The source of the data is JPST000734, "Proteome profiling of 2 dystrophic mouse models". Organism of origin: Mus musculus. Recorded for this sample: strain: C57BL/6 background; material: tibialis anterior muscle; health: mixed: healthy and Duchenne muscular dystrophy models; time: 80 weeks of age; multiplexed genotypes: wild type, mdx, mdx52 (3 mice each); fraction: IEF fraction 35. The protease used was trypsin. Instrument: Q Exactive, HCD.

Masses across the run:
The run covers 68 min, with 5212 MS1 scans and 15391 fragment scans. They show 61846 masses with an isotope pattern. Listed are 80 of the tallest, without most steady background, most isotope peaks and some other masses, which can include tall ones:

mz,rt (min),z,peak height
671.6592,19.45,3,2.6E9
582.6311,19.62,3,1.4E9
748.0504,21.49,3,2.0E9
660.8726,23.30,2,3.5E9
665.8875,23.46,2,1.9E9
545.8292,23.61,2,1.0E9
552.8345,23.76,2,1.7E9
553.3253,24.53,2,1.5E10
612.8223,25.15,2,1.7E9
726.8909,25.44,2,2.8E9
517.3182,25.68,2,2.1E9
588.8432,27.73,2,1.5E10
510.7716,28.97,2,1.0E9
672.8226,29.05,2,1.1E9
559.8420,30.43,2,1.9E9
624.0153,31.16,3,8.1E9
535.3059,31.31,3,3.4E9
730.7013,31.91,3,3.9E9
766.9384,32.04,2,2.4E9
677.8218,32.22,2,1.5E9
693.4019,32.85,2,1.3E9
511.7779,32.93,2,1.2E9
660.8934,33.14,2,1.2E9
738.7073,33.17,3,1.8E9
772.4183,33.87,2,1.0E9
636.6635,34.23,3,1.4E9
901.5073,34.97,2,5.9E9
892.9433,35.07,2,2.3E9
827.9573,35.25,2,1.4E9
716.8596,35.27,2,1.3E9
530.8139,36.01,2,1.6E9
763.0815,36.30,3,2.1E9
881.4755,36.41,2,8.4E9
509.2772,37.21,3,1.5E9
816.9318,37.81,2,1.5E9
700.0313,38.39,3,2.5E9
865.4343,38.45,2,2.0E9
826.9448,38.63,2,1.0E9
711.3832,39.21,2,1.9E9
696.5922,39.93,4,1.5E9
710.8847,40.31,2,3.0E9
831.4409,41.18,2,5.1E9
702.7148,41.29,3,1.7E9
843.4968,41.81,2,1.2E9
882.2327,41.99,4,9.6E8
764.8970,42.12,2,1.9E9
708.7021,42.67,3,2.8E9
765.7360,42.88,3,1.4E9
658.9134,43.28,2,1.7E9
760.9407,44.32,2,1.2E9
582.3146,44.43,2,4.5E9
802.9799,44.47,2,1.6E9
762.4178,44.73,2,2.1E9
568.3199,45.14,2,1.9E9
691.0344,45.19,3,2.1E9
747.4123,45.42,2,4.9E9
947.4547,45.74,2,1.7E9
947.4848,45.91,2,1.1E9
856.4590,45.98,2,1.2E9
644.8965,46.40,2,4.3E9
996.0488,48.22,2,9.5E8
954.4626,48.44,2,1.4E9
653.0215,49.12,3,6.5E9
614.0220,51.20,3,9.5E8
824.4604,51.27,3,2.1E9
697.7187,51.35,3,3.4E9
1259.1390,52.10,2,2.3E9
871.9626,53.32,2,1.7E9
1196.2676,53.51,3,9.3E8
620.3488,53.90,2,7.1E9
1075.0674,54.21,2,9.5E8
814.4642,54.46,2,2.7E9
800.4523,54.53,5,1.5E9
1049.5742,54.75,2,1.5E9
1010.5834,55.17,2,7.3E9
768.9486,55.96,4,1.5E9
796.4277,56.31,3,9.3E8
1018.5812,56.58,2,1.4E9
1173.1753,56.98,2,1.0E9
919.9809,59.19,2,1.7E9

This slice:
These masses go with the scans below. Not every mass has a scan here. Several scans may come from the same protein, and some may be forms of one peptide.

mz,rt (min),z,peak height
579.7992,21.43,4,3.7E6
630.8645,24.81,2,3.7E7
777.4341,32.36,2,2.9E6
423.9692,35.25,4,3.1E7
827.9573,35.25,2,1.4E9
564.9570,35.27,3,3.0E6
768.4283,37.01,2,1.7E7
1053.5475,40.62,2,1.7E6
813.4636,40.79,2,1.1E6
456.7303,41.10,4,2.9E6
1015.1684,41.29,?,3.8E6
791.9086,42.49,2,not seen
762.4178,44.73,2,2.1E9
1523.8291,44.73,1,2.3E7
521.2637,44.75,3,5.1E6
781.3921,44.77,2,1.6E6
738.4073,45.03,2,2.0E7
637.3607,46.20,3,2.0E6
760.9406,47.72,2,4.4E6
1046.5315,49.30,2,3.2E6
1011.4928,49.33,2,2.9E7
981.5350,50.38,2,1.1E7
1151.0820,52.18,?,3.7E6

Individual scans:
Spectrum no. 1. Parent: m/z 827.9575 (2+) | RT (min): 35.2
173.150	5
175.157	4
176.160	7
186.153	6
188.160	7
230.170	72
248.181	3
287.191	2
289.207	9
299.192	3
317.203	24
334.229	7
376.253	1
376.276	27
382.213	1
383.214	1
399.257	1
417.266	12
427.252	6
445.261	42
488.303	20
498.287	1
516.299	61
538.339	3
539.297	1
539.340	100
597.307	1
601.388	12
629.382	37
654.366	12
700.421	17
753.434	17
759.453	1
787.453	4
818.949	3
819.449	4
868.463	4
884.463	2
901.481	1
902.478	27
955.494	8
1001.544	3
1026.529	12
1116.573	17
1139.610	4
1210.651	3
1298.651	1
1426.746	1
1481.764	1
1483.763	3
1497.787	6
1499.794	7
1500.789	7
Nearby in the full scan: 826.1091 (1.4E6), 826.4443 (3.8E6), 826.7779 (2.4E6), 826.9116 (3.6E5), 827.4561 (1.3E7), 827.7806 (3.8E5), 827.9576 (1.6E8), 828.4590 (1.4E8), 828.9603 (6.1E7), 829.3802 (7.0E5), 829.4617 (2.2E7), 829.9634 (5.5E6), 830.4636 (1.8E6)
Explained peaks:
| m/z | ion |
|---|---|
| 376.276 | y1 |
| 539.340 | y2 |
| 654.366 | y3 |
| 753.434 | y4 |
| 868.463 | y5 |
| 955.494 | y6 |
| 1026.529 | y7 |
| 1139.610 | y8 |
| 1210.651 | y9 |
| 317.203 | b1 |
| 445.261 | b2 |
| 516.299 | b3 |
| 629.382 | b4 |
| 700.421 | b5 |
| 787.453 | b6 |
| 902.478 | b7 |
| 1001.544 | b8 |
| 1116.573 | b9 |
| 427.252 | b2-H2O |
| 498.287 | b3-H2O |
| 884.463 | b7-H2O |
| 289.207 | a1 |
| 417.266 | a2 |
| 488.303 | a3 |
| 601.388 | a4 |
| 759.453 | a6 |
| 818.949 | precursor-H2O++ |
| 819.449 | precursor-NH3++ |
| 230.170 | tag ion |
Best candidate: (+229.16)-SQAIASDVDYK(+229.16) (99%)

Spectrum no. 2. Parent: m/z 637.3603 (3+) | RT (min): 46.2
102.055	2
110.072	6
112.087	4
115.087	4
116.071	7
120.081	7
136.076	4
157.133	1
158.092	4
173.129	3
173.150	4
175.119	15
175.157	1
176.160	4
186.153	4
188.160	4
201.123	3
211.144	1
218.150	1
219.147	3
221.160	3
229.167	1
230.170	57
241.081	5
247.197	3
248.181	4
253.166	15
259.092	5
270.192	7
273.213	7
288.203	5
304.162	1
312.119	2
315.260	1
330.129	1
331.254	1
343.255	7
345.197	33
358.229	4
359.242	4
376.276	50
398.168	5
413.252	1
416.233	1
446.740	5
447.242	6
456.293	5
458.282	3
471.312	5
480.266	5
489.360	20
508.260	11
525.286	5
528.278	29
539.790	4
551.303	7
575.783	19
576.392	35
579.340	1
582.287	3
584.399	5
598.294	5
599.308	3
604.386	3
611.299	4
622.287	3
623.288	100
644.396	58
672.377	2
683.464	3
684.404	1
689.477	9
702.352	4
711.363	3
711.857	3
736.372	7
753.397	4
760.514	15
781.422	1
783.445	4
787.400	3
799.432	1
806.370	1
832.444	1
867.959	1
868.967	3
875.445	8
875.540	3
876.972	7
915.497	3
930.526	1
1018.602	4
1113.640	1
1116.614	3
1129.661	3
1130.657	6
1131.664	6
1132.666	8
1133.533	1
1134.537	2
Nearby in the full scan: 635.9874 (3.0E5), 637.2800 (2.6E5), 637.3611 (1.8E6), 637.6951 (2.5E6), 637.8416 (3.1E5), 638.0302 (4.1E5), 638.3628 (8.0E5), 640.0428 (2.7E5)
Explained peaks:
| m/z | ion |
|---|---|
| 376.276 | y1 |
| 489.360 | y2 |
| 576.392 | y3 |
| 689.477 | y4 |
| 760.514 | y5 |
| 875.540 | y6 |
| 1018.602 | y7 |
| 644.396 | y9++ |
| 783.445 | y11++ |
| 345.197 | b1 |
| 508.260 | b2 |
| 623.288 | b3 |
| 736.372 | b4 |
| 446.740 | b5++ |
| 575.783 | b7++ |
| 611.299 | b8++ |
| 711.363 | b10++ |
| 579.340 | y8-NH3++ |
| 875.445 | b5-NH3 |
| 1133.533 | b7-NH3 |
| 702.352 | b10-H2O++ |
| 480.266 | a2 |
| 173.129 | internal-IS-CO |
| 201.123 | internal-IS |
| 241.081 | internal-E(+14.02)D-H2O |
| 259.092 | internal-E(+14.02)D |
| 270.192 | internal-LR |
| 312.119 | internal-E(+14.02)DA-H2O |
| 330.129 | internal-E(+14.02)DA |
| 413.252 | internal-LRE(+14.02) |
| 528.278 | internal-DLRE(+14.02) |
| 112.087 | imm(R-NH3) |
| 136.076 | imm(Y) |
| 230.170 | tag ion |
| 447.242 | b5++ 13C |
Best candidate: (+229.16)-DYDLRE(+14.02)DAISIK(+229.16) (85%); else another sequence or form (15%)

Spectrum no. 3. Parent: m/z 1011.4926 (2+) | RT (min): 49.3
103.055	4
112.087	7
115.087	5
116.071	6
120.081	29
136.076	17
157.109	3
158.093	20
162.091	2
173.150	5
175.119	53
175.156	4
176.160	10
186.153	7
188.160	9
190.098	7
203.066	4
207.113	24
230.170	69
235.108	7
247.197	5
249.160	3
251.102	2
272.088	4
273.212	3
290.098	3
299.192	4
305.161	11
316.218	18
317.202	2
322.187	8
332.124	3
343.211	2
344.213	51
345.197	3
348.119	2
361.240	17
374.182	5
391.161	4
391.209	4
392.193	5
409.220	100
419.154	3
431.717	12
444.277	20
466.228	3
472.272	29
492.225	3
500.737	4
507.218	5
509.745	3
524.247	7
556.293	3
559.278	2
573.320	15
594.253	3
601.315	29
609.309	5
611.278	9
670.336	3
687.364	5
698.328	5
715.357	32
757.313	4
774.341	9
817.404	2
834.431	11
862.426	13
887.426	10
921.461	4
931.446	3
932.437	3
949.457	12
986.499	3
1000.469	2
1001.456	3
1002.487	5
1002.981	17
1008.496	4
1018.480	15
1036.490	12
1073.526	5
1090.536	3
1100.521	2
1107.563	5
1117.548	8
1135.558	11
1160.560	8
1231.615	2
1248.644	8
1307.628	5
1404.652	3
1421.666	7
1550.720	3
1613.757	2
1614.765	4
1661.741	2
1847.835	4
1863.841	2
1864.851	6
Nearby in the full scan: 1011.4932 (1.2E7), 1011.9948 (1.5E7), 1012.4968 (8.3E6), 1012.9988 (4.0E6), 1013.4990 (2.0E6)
Explained peaks:
| m/z | ion |
|---|---|
| 175.119 | y1 |
| 322.187 | y2 |
| 409.220 | y3 |
| 524.247 | y4 |
| 611.278 | y5 |
| 774.341 | y6 |
| 887.426 | y7 |
| 986.499 | y8 |
| 1073.526 | y9 |
| 1160.560 | y10 |
| 1307.628 | y11 |
| 1421.666 | y12 |
| 1550.720 | y13 |
| 344.213 | b1 |
| 472.272 | b2 |
| 601.315 | b3 |
| 715.357 | b4 |
| 862.426 | b5 |
| 949.457 | b6 |
| 1036.490 | b7 |
| 1135.558 | b8 |
| 1248.644 | b9 |
| 1613.757 | b12 |
| 157.109 | y1-H2O |
| 158.093 | y1-NH3 |
| 305.161 | y2-NH3 |
| 391.209 | y3-H2O |
| 392.193 | y3-NH3 |
| 507.218 | y4-NH3 |
| 594.253 | y5-NH3 |
| 757.313 | y6-NH3 |
| 1404.652 | y12-NH3 |
| 1661.741 | y14-NH3 |
| 698.328 | b4-NH3 |
| 931.446 | b6-H2O |
| 932.437 | b6-NH3 |
| 1018.480 | b7-H2O |
| 1117.548 | b8-H2O |
| 1231.615 | b9-NH3 |
| 316.218 | a1 |
| 444.277 | a2 |
| 573.320 | a3 |
| 687.364 | a4 |
| 834.431 | a5 |
| 921.461 | a6 |
| 1008.496 | a7 |
| 1107.563 | a8 |
| 1002.487 | precursor-H2O++ |
| 1002.981 | precursor-NH3++ |
| 203.066 | internal-SD |
| 207.113 | internal-FS-CO |
| 235.108 | internal-FS |
| 251.102 | internal-YS |
| 272.088 | internal-SDS-H2O |
| 290.098 | internal-SDS |
| 391.161 | internal-ENF |
| 112.087 | imm(R-NH3) |
| 120.081 | imm(F) |
| 136.076 | imm(Y) |
| 230.170 | tag ion |
| 1614.765 | b12 13C |
Best candidate: (+229.16)-NQENFSSVLYSDSFR (99%)

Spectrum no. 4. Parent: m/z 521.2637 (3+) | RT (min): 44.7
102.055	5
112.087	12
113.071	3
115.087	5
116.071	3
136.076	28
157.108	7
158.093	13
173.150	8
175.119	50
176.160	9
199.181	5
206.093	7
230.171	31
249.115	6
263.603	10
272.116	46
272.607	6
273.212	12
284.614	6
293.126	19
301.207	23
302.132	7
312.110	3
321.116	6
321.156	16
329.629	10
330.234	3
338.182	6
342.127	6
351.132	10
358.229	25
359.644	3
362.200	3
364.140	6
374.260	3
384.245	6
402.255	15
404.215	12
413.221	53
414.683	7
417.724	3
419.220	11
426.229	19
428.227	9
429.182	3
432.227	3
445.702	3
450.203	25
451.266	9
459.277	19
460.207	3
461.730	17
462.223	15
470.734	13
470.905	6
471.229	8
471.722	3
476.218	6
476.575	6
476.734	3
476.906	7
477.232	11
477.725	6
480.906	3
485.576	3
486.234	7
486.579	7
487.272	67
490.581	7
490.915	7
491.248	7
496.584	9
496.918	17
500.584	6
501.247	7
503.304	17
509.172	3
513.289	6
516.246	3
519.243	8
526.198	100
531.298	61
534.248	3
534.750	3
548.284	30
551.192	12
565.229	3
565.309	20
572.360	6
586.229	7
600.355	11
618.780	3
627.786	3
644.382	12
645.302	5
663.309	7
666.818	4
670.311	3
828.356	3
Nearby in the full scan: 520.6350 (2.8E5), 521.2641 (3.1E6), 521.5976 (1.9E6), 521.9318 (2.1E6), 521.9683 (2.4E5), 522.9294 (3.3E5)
Explained peaks:
| m/z | ion |
|---|---|
| 175.119 | y1 |
| 338.182 | y2 |
| 451.266 | y3 |
| 565.309 | y4 |
| 359.644 | y5++ |
| 516.246 | y8++ |
| 301.207 | b1 |
| 402.255 | b2 |
| 531.298 | b3 |
| 644.382 | b4 |
| 157.108 | y1-H2O |
| 158.093 | y1-NH3 |
| 321.156 | y2-NH3 |
| 548.284 | y4-NH3 |
| 351.132 | y5-NH3++ |
| 384.245 | b2-H2O |
| 513.289 | b3-H2O |
| 273.212 | a1 |
| 374.260 | a2 |
| 503.304 | a3 |
| 102.055 | imm(E) |
| 112.087 | imm(R-NH3) |
| 136.076 | imm(Y) |
| 230.171 | tag ion |
Best candidate: (+229.16)-ATEILSDNIYR with a calcium ion in place of two protons (+37.947 Da) (unlocalised) (90%)

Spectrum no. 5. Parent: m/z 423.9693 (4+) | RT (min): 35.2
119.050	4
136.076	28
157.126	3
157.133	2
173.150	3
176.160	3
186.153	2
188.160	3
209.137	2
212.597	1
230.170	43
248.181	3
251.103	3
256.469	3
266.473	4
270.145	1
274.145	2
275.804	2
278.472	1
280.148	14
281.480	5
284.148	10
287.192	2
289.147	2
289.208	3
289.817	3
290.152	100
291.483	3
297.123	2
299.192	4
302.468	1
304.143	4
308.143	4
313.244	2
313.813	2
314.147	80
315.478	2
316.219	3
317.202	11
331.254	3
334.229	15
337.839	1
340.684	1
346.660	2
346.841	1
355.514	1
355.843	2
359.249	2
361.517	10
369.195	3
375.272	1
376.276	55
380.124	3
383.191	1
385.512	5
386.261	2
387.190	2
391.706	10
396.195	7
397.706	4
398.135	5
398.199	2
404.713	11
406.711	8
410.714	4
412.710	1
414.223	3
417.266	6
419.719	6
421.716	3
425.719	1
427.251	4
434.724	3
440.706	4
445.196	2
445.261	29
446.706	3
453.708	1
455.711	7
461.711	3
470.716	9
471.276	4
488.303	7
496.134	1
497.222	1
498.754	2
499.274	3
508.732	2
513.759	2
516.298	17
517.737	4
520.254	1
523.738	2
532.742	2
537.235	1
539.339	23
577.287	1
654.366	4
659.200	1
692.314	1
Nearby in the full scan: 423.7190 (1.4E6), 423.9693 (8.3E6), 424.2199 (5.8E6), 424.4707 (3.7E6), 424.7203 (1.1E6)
Compared with scan 1, the neutral mass is about 37.95 Da heavier. Shared peaks include that scan's b1, b2, b3, y1 and y2. Moved by the same mass: scan 1's y3 to 692.314.
Explained peaks:
| m/z | ion |
|---|---|
| 376.276 | y1 |
| 539.339 | y2 |
| 692.314 | y3 |
| 346.660 | y3++ |
| 396.195 | y4++ |
| 453.708 | y5++ |
| 497.222 | y6++ |
| 532.742 | y7++ |
| 317.202 | b1 |
| 445.261 | b2 |
| 516.298 | b3 |
| 359.249 | y1-NH3 |
| 387.190 | y4-H2O++ |
| 445.196 | y5-NH3++ |
| 523.738 | y7-H2O++ |
| 427.251 | b2-H2O |
| 499.274 | b3-NH3 |
| 289.208 | a1 |
| 417.266 | a2 |
| 488.303 | a3 |
| 136.076 | imm(Y) |
| 230.170 | tag ion |
Best candidate: (+229.16)-SQAIASDVDYK(+229.16) with a calcium ion in place of two protons (+37.947 Da); the site is not settled (90%)

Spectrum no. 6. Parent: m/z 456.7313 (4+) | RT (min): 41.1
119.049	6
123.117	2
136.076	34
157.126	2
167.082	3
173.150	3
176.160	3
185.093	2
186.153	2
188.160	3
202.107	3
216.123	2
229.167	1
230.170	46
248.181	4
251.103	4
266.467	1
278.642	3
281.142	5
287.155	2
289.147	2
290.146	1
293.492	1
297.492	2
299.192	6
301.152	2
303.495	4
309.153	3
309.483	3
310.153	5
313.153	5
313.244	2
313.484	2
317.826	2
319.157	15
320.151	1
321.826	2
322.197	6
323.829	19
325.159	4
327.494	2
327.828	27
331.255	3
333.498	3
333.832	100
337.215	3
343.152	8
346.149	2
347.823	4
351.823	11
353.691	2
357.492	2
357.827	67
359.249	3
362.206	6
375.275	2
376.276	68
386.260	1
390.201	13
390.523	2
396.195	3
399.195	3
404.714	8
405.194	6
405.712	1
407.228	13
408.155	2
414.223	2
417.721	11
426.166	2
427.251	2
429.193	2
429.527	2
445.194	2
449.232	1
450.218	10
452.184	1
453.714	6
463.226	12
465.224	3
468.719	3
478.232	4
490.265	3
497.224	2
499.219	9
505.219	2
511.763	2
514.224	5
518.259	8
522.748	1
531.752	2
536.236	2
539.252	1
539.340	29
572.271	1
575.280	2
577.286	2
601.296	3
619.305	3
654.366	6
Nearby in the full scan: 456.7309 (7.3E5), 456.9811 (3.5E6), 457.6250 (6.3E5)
Explained peaks:
| m/z | ion |
|---|---|
| 376.276 | y1 |
| 539.340 | y2 |
| 396.195 | y4++ |
| 453.714 | y5++ |
| 497.224 | y6++ |
| 390.201 | b1 |
| 518.259 | b2 |
| 619.305 | b3 |
| 359.249 | y1-NH3 |
| 445.194 | y5-NH3++ |
| 601.296 | b3-H2O |
| 362.206 | a1 |
| 490.265 | a2 |
| 136.076 | imm(Y) |
| 230.170 | tag ion |
Best candidate: (+229.16)-C(+57.02)QTLVSDVDYK(+229.16) with a potassium ion in place of a proton (+37.956 Da); the site is not settled (90%)

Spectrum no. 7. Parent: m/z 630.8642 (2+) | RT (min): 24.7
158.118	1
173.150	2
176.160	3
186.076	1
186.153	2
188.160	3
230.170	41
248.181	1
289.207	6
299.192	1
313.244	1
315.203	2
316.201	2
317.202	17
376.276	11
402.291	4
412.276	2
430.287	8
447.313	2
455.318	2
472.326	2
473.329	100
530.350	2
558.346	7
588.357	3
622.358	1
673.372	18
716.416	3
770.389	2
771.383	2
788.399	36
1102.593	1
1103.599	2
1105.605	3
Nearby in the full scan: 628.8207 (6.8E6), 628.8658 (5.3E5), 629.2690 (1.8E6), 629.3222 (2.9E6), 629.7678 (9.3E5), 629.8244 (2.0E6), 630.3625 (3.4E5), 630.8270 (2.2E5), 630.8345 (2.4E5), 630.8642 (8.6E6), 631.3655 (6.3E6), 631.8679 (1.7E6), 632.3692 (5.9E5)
Explained peaks:
| m/z | ion |
|---|---|
| 376.276 | y1 |
| 473.329 | y2 |
| 588.357 | y3 |
| 317.202 | b1 |
| 430.287 | b2 |
| 558.346 | b3 |
| 673.372 | b4 |
| 788.399 | b5 |
| 455.318 | y2-H2O |
| 412.276 | b2-H2O |
| 770.389 | b5-H2O |
| 289.207 | a1 |
| 402.291 | a2 |
| 530.350 | a3 |
| 230.170 | tag ion |
Best candidate: (+229.16)-SLQDDPK(+229.16) (99%)

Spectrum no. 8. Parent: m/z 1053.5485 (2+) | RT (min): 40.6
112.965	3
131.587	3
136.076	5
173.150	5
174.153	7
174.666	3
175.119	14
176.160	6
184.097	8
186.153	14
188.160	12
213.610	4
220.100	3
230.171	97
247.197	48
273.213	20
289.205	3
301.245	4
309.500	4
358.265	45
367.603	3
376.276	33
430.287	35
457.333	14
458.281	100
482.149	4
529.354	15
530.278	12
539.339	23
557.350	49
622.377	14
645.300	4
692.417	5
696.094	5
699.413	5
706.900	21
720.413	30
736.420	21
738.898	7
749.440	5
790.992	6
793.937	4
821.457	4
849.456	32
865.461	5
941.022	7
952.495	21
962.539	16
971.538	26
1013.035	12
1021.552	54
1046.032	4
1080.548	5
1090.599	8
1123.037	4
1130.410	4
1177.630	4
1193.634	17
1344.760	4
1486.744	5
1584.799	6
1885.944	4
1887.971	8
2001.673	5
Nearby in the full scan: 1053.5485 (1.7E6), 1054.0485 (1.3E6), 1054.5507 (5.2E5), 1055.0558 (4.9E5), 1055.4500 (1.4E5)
Explained peaks:
| m/z | ion |
|---|---|
| 376.276 | y1 |
| 539.339 | y2 |
| 458.281 | b1 |
| 557.350 | b2 |
| 720.413 | b3 |
| 849.456 | b4 |
| 962.539 | b5 |
| 1090.599 | b6 |
| 1177.630 | b7 |
| 358.265 | y1-H2O |
| 622.377 | y3-CH4SO |
| 736.420 | y4-CH4SO |
| 865.461 | y5-CH4SO |
| 952.495 | y6-CH4SO |
| 1080.548 | y7-CH4SO |
| 1193.634 | y8-CH4SO |
| 430.287 | a1 |
| 529.354 | a2 |
| 692.417 | a3 |
| 821.457 | a4 |
| 1021.552 | precursor-CH4SO++ |
| 136.076 | imm(Y) |
| 230.171 | tag ion |
Best candidate: (+229.16)-K(+100.02)VYELQSENM(+15.99)YK(+229.16) (90%)

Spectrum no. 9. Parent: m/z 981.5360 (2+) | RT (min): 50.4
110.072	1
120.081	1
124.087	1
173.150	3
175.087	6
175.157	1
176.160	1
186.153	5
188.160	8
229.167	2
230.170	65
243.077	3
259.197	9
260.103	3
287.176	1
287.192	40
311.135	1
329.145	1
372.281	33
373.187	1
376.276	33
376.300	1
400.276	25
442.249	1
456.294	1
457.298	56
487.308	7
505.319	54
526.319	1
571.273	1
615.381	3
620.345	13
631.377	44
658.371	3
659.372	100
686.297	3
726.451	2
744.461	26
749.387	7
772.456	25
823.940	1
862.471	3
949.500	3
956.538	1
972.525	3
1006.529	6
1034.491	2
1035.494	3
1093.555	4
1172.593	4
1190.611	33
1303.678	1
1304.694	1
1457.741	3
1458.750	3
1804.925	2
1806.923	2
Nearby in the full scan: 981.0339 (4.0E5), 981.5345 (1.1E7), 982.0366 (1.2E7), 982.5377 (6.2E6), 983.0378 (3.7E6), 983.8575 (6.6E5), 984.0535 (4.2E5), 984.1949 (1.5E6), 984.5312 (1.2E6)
Explained peaks:
| m/z | ion |
|---|---|
| 376.276 | y1 |
| 505.319 | y2 |
| 620.345 | y3 |
| 749.387 | y4 |
| 862.471 | y5 |
| 949.500 | y6 |
| 1006.529 | y7 |
| 1093.555 | y8 |
| 1190.611 | y9 |
| 287.192 | b1 |
| 400.276 | b2 |
| 457.298 | b3 |
| 659.372 | b4 |
| 772.456 | b5 |
| 956.538 | b7 |
| 1457.741 | b12 |
| 487.308 | y2-H2O |
| 1172.593 | y9-H2O |
| 259.197 | a1 |
| 372.281 | a2 |
| 631.377 | a4 |
| 744.461 | a5 |
| 972.525 | precursor-H2O++ |
| 260.103 | internal-GW(+15.99) |
| 329.145 | internal-PSGS |
| 373.187 | internal-IGW(+15.99) |
| 571.273 | internal-PSGSLE |
| 230.170 | tag ion |
| 1458.750 | b12 13C |
Best candidate: (+229.16)-GIGW(+15.99)IPSGSLEDEK(+229.16) (90%)

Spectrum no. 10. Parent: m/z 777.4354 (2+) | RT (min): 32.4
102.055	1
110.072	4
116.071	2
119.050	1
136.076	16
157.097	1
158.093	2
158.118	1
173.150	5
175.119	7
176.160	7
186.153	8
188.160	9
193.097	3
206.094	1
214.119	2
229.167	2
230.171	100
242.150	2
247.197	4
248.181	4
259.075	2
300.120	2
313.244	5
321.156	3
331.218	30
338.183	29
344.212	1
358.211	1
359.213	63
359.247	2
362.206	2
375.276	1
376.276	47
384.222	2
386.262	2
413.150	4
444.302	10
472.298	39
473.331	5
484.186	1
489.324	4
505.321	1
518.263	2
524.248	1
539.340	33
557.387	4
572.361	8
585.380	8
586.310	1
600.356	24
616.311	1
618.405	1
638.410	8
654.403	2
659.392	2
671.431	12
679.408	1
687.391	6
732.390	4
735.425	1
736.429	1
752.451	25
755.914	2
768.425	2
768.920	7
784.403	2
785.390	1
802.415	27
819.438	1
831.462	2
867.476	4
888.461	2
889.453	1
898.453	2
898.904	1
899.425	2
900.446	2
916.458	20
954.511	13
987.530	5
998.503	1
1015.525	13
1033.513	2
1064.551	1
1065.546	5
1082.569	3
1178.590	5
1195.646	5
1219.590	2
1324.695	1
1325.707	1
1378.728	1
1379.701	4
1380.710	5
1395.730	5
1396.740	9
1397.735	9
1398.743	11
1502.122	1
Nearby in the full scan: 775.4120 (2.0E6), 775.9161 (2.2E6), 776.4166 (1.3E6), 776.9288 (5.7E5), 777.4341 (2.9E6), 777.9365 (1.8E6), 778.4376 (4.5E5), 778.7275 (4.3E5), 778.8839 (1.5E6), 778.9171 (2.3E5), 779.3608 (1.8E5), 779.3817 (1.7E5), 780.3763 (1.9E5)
Explained peaks:
| m/z | ion |
|---|---|
| 376.276 | y1 |
| 539.340 | y2 |
| 638.410 | y3 |
| 752.451 | y4 |
| 867.476 | y5 |
| 954.511 | y6 |
| 1082.569 | y7 |
| 1195.646 | y8 |
| 359.213 | b1 |
| 472.298 | b2 |
| 600.356 | b3 |
| 687.391 | b4 |
| 802.415 | b5 |
| 916.458 | b6 |
| 1015.525 | b7 |
| 1178.590 | b8 |
| 359.247 | y1-NH3 |
| 735.425 | y4-NH3 |
| 1064.551 | y7-H2O |
| 1065.546 | y7-NH3 |
| 784.403 | b5-H2O |
| 785.390 | b5-NH3 |
| 898.453 | b6-H2O |
| 899.425 | b6-NH3 |
| 998.503 | b7-NH3 |
| 331.218 | a1 |
| 444.302 | a2 |
| 572.361 | a3 |
| 659.392 | a4 |
| 888.461 | a6 |
| 987.530 | a7 |
| 768.425 | precursor-H2O++ |
| 768.920 | precursor-NH3++ |
| 214.119 | internal-NV |
| 242.150 | internal-LQ |
| 102.055 | imm(E) |
| 136.076 | imm(Y) |
| 230.171 | tag ion |
Best candidate: (+229.16)-ELQSDNVYK(+229.16) (99%)

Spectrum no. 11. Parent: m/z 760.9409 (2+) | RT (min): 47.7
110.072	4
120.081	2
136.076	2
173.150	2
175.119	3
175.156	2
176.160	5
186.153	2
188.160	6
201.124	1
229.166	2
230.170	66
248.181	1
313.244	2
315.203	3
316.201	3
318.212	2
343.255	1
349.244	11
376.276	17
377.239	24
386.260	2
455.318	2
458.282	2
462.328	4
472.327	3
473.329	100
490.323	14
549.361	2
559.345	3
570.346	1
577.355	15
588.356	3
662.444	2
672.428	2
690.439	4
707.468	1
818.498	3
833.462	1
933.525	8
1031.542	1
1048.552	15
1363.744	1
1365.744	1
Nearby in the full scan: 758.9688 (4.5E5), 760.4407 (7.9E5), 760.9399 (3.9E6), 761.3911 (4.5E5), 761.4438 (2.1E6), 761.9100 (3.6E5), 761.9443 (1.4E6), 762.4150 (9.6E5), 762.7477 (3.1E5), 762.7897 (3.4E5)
Compared with scan 7, this peptide measures about 260.15 Da heavier. The peaks in common include that scan's y1, y2 and y3. Shifted by that mass: that scan's b1 to 577.355 (b3 here), b2 to 690.439 (b4 here), b3 to 818.498 (b5 here), b4 to 933.525 (b6 here), b5 to 1048.552 (b7 here).
Explained peaks:
| m/z | ion |
|---|---|
| 376.276 | y1 |
| 473.329 | y2 |
| 588.356 | y3 |
| 377.239 | b1 |
| 490.323 | b2 |
| 577.355 | b3 |
| 690.439 | b4 |
| 818.498 | b5 |
| 933.525 | b6 |
| 1048.552 | b7 |
| 455.318 | y2-H2O |
| 570.346 | y3-H2O |
| 559.345 | b3-H2O |
| 672.428 | b4-H2O |
| 349.244 | a1 |
| 462.328 | a2 |
| 549.361 | a3 |
| 662.444 | a4 |
| 201.124 | internal-LS |
| 120.081 | imm(F) |
| 230.170 | tag ion |
Best candidate: (+229.16)-FLSLQDDPK(+229.16) (99%)

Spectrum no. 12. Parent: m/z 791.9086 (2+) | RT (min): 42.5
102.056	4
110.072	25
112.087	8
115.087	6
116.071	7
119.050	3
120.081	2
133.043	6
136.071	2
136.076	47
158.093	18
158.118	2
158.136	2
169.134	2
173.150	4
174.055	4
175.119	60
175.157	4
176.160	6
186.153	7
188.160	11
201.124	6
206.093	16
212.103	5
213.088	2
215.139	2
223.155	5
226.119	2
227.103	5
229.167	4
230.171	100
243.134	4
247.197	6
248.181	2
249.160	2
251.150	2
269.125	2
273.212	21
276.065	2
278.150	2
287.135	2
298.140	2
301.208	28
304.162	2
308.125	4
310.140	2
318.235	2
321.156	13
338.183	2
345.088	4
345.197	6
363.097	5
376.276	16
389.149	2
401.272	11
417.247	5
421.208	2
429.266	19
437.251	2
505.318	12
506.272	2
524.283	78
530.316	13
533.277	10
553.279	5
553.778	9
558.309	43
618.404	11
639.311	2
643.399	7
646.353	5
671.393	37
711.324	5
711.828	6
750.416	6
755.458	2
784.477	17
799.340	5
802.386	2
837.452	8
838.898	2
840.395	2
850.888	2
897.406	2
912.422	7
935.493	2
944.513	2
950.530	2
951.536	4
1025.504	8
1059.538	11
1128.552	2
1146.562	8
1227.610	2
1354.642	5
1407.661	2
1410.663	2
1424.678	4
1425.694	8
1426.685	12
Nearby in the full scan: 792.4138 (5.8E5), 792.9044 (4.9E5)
Explained peaks:
| m/z | ion |
|---|---|
| 175.119 | y1 |
| 338.183 | y2 |
| 437.251 | y3 |
| 524.283 | y4 |
| 639.311 | y5 |
| 799.340 | y6 |
| 912.422 | y7 |
| 1025.504 | y8 |
| 301.208 | b1 |
| 429.266 | b2 |
| 558.309 | b3 |
| 671.393 | b4 |
| 784.477 | b5 |
| 944.513 | b6 |
| 1059.538 | b7 |
| 1146.562 | b8 |
| 158.093 | y1-NH3 |
| 321.156 | y2-NH3 |
| 506.272 | y4-H2O |
| 1128.552 | b8-H2O |
| 273.212 | a1 |
| 401.272 | a2 |
| 530.316 | a3 |
| 643.399 | a4 |
| 215.139 | internal-EI-CO |
| 243.134 | internal-EI |
| 276.065 | internal-C(+57.02)D |
| 345.088 | internal-C(+57.02)DS-H2O |
| 363.097 | internal-C(+57.02)DS |
| 389.149 | internal-LC(+57.02)D |
| 102.056 | imm(E) |
| 112.087 | imm(R-NH3) |
| 133.043 | imm(C(cam)) |
| 136.076 | imm(Y) |
| 230.171 | tag ion |
Best candidate: (+229.16)-AQEILC(+57.02)DSVYR (99%)

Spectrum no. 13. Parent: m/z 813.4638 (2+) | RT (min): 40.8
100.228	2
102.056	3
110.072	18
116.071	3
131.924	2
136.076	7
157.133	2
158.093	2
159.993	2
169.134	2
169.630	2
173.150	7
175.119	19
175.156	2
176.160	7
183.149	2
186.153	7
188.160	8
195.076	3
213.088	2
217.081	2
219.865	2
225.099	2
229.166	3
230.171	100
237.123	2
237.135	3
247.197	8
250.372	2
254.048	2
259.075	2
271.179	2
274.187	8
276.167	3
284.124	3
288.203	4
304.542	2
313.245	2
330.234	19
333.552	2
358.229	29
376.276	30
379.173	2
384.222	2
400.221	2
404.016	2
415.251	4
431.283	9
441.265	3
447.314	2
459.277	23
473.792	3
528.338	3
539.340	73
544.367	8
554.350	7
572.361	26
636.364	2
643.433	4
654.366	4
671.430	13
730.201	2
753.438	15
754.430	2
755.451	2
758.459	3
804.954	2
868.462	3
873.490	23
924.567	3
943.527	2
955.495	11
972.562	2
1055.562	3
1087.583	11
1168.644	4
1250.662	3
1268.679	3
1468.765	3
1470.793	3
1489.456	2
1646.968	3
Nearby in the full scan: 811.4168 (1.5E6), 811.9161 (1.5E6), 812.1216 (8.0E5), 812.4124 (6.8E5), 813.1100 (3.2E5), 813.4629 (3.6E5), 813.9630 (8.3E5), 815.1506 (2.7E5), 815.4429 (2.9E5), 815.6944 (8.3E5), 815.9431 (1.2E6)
Explained peaks:
| m/z | ion |
|---|---|
| 376.276 | y1 |
| 539.340 | y2 |
| 654.366 | y3 |
| 753.438 | y4 |
| 868.462 | y5 |
| 955.495 | y6 |
| 358.229 | b1 |
| 459.277 | b2 |
| 572.361 | b3 |
| 671.430 | b4 |
| 758.459 | b5 |
| 873.490 | b6 |
| 972.562 | b7 |
| 1087.583 | b8 |
| 441.265 | b2-H2O |
| 554.350 | b3-H2O |
| 330.234 | a1 |
| 431.283 | a2 |
| 544.367 | a3 |
| 643.433 | a4 |
| 804.954 | precursor-NH3++ |
| 136.076 | imm(Y) |
| 230.171 | tag ion |
Best candidate: (+229.16)-QTLVSDVDYK(+229.16) (99%)

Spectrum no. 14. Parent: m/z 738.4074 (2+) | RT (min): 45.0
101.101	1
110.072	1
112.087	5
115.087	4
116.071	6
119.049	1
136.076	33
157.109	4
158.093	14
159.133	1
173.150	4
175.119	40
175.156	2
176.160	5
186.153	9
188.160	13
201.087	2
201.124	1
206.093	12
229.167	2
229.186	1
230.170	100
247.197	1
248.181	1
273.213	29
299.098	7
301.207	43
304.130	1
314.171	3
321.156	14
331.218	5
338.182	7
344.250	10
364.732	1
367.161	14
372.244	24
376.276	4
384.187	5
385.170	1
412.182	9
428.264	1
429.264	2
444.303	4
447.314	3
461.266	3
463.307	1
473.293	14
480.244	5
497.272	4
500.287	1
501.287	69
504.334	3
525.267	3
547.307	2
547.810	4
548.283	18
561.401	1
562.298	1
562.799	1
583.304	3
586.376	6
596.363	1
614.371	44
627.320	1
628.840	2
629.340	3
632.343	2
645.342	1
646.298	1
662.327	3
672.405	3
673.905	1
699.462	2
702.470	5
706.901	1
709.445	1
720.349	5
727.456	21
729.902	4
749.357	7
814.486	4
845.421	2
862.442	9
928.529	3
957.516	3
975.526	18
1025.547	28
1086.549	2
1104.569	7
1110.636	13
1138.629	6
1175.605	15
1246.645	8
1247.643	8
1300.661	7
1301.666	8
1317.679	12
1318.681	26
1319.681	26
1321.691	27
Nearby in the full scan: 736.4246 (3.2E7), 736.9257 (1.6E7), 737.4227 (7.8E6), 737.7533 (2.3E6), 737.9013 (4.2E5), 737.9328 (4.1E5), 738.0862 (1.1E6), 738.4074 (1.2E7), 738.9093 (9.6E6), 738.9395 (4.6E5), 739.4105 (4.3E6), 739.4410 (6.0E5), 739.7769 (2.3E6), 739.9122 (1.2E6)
Explained peaks:
| m/z | ion |
|---|---|
| 175.119 | y1 |
| 338.182 | y2 |
| 662.327 | y5 |
| 749.357 | y6 |
| 862.442 | y7 |
| 975.526 | y8 |
| 1104.569 | y9 |
| 1175.605 | y10 |
| 301.207 | b1 |
| 372.244 | b2 |
| 501.287 | b3 |
| 614.371 | b4 |
| 727.456 | b5 |
| 814.486 | b6 |
| 1025.547 | b8 |
| 1138.629 | b9 |
| 157.109 | y1-H2O |
| 158.093 | y1-NH3 |
| 321.156 | y2-NH3 |
| 548.283 | y4-NH3 |
| 845.421 | y7-NH3 |
| 957.516 | y8-H2O |
| 1086.549 | y9-H2O |
| 596.363 | b4-H2O |
| 709.445 | b5-H2O |
| 273.213 | a1 |
| 344.250 | a2 |
| 473.293 | a3 |
| 586.376 | a4 |
| 699.462 | a5 |
| 1110.636 | a9 |
| 201.087 | internal-AE |
| 201.124 | internal-LS |
| 299.098 | internal-SD(-18.01)N |
| 314.171 | internal-AEI |
| 412.182 | internal-LSD(-18.01)N |
| 112.087 | imm(R-NH3) |
| 136.076 | imm(Y) |
| 230.170 | tag ion |
Best candidate: (+229.16)-AAEILSD(-18.01)NIYR (90%)

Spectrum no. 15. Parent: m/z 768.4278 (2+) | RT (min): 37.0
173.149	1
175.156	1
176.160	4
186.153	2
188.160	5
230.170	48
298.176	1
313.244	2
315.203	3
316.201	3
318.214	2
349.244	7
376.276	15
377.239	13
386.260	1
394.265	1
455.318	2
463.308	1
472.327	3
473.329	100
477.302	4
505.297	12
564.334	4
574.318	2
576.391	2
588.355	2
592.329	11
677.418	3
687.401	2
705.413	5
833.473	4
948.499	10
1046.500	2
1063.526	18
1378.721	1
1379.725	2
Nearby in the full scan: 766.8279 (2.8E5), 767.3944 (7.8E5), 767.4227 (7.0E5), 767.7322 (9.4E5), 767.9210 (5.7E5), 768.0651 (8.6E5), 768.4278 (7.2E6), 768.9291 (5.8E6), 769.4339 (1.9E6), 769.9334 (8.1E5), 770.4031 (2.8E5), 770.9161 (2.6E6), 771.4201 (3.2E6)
Relative to scan 7, the neutral mass is about 275.13 Da heavier. Shared peaks include that scan's y1, y2 and y3. Moved by the same mass: that scan's b1 to 592.329 (b3 here), b2 to 705.413 (b4 here), b3 to 833.473 (b5 here), b4 to 948.499 (b6 here), b5 to 1063.526 (b7 here).
Explained peaks:
| m/z | ion |
|---|---|
| 376.276 | y1 |
| 473.329 | y2 |
| 588.355 | y3 |
| 377.239 | b1 |
| 505.297 | b2 |
| 592.329 | b3 |
| 705.413 | b4 |
| 833.473 | b5 |
| 948.499 | b6 |
| 1063.526 | b7 |
| 455.318 | y2-H2O |
| 574.318 | b3-H2O |
| 687.401 | b4-H2O |
| 1046.500 | b7-NH3 |
| 349.244 | a1 |
| 477.302 | a2 |
| 564.334 | a3 |
| 677.418 | a4 |
| 230.170 | tag ion |
Best candidate: (+229.16)-FQSLQDDPK(+229.16) (99%)

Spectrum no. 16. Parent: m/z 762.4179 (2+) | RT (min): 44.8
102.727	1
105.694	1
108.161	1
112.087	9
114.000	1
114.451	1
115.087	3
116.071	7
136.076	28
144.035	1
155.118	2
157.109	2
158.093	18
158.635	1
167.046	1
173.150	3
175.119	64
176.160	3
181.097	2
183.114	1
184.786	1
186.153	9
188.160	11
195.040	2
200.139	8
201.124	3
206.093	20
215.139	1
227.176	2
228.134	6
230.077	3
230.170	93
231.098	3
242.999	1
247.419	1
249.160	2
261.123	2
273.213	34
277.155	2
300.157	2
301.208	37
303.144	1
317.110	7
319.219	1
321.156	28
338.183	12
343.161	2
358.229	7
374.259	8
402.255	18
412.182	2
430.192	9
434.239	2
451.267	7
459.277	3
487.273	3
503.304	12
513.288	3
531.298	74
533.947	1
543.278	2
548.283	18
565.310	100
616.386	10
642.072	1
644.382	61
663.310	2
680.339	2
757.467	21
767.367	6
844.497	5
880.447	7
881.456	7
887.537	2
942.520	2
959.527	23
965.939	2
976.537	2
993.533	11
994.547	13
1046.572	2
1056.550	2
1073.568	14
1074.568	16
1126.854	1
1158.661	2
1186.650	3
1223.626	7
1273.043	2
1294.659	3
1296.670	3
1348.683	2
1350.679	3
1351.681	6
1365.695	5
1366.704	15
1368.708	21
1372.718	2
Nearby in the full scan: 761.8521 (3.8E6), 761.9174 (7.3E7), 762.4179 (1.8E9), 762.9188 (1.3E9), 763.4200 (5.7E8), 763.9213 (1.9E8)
Relative to scan 4, this peptide measures about 37.95 Da lighter. Recurring here: that scan's b1, b2, b3, b4, y1, y2, y3 and y4.
Explained peaks:
| m/z | ion |
|---|---|
| 175.119 | y1 |
| 338.183 | y2 |
| 451.267 | y3 |
| 565.310 | y4 |
| 680.339 | y5 |
| 767.367 | y6 |
| 880.447 | y7 |
| 993.533 | y8 |
| 1223.626 | y10 |
| 301.208 | b1 |
| 402.255 | b2 |
| 531.298 | b3 |
| 644.382 | b4 |
| 757.467 | b5 |
| 844.497 | b6 |
| 959.527 | b7 |
| 1073.568 | b8 |
| 1186.650 | b9 |
| 157.109 | y1-H2O |
| 158.093 | y1-NH3 |
| 321.156 | y2-NH3 |
| 434.239 | y3-NH3 |
| 548.283 | y4-NH3 |
| 663.310 | y5-NH3 |
| 513.288 | b3-H2O |
| 1056.550 | b8-NH3 |
| 273.213 | a1 |
| 374.259 | a2 |
| 503.304 | a3 |
| 616.386 | a4 |
| 1158.661 | a9 |
| 183.114 | internal-LS-H2O |
| 200.139 | internal-NI-CO |
| 201.124 | internal-LS |
| 227.176 | internal-IL |
| 228.134 | internal-NI |
| 230.077 | internal-DN |
| 231.098 | internal-TE |
| 249.160 | internal-IY-CO |
| 277.155 | internal-IY |
| 317.110 | internal-SDN |
| 343.161 | internal-DNI |
| 430.192 | internal-LSDN |
| 112.087 | imm(R-NH3) |
| 136.076 | imm(Y) |
| 230.170 | tag ion |
| 881.456 | y7 13C |
| 1074.568 | b8 13C |
Best candidate: (+229.16)-ATEILSDNIYR (99%)

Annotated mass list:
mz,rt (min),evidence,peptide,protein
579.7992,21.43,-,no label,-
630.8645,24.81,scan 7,(+229.16)-SLQDDPK(+229.16),Neb
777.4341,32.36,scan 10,(+229.16)-ELQSDNVYK(+229.16),Neb
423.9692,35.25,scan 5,"(+229.16)-SQAIASDVDYK(+229.16) and a calcium ion in place of two protons (+37.947 Da), position not fixed by the fragments",Neb
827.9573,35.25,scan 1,(+229.16)-SQAIASDVDYK(+229.16),Neb
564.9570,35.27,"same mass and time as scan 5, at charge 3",(+229.16)-SQAIASDVDYK(+229.16) + a calcium ion in place of two protons (+37.947 Da) (site open),Neb
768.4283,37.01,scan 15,(+229.16)-FQSLQDDPK(+229.16),Neb
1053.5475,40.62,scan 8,(+229.16)-K(+100.02)VYELQSENM(+15.99)YK(+229.16),Neb
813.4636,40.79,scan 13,(+229.16)-QTLVSDVDYK(+229.16),Neb
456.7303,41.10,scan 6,"(+229.16)-C(+57.02)QTLVSDVDYK(+229.16) plus a potassium ion in place of a proton (+37.956 Da), site not determined",Neb
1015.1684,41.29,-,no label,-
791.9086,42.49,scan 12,(+229.16)-AQEILC(+57.02)DSVYR,Neb
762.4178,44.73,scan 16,(+229.16)-ATEILSDNIYR,Neb
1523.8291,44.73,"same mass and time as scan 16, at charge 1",(+229.16)-ATEILSDNIYR,Neb
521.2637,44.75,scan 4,"(+229.16)-ATEILSDNIYR plus a calcium ion in place of two protons (+37.947 Da), site not determined",Neb
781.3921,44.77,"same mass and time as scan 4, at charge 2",(+229.16)-ATEILSDNIYR with a calcium ion in place of two protons (+37.947 Da) (unlocalised),Neb
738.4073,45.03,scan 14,(+229.16)-AAEILSD(-18.01)NIYR,Neb
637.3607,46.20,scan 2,(+229.16)-DYDLRE(+14.02)DAISIK(+229.16),Neb
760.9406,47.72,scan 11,(+229.16)-FLSLQDDPK(+229.16),Neb
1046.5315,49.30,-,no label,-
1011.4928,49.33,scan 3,(+229.16)-NQENFSSVLYSDSFR,a variant or close relative of Neb
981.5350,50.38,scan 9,(+229.16)-GIGW(+15.99)IPSGSLEDEK(+229.16),Neb
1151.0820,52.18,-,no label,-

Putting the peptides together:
- Scans 1, 2, 3, 4, 5, 6, 7, 8, 9, 10, 11, 12, 13, 14, 15 and 16: 14 peptides of Nebulin (Neb, A0A571BF58) or of its close relatives.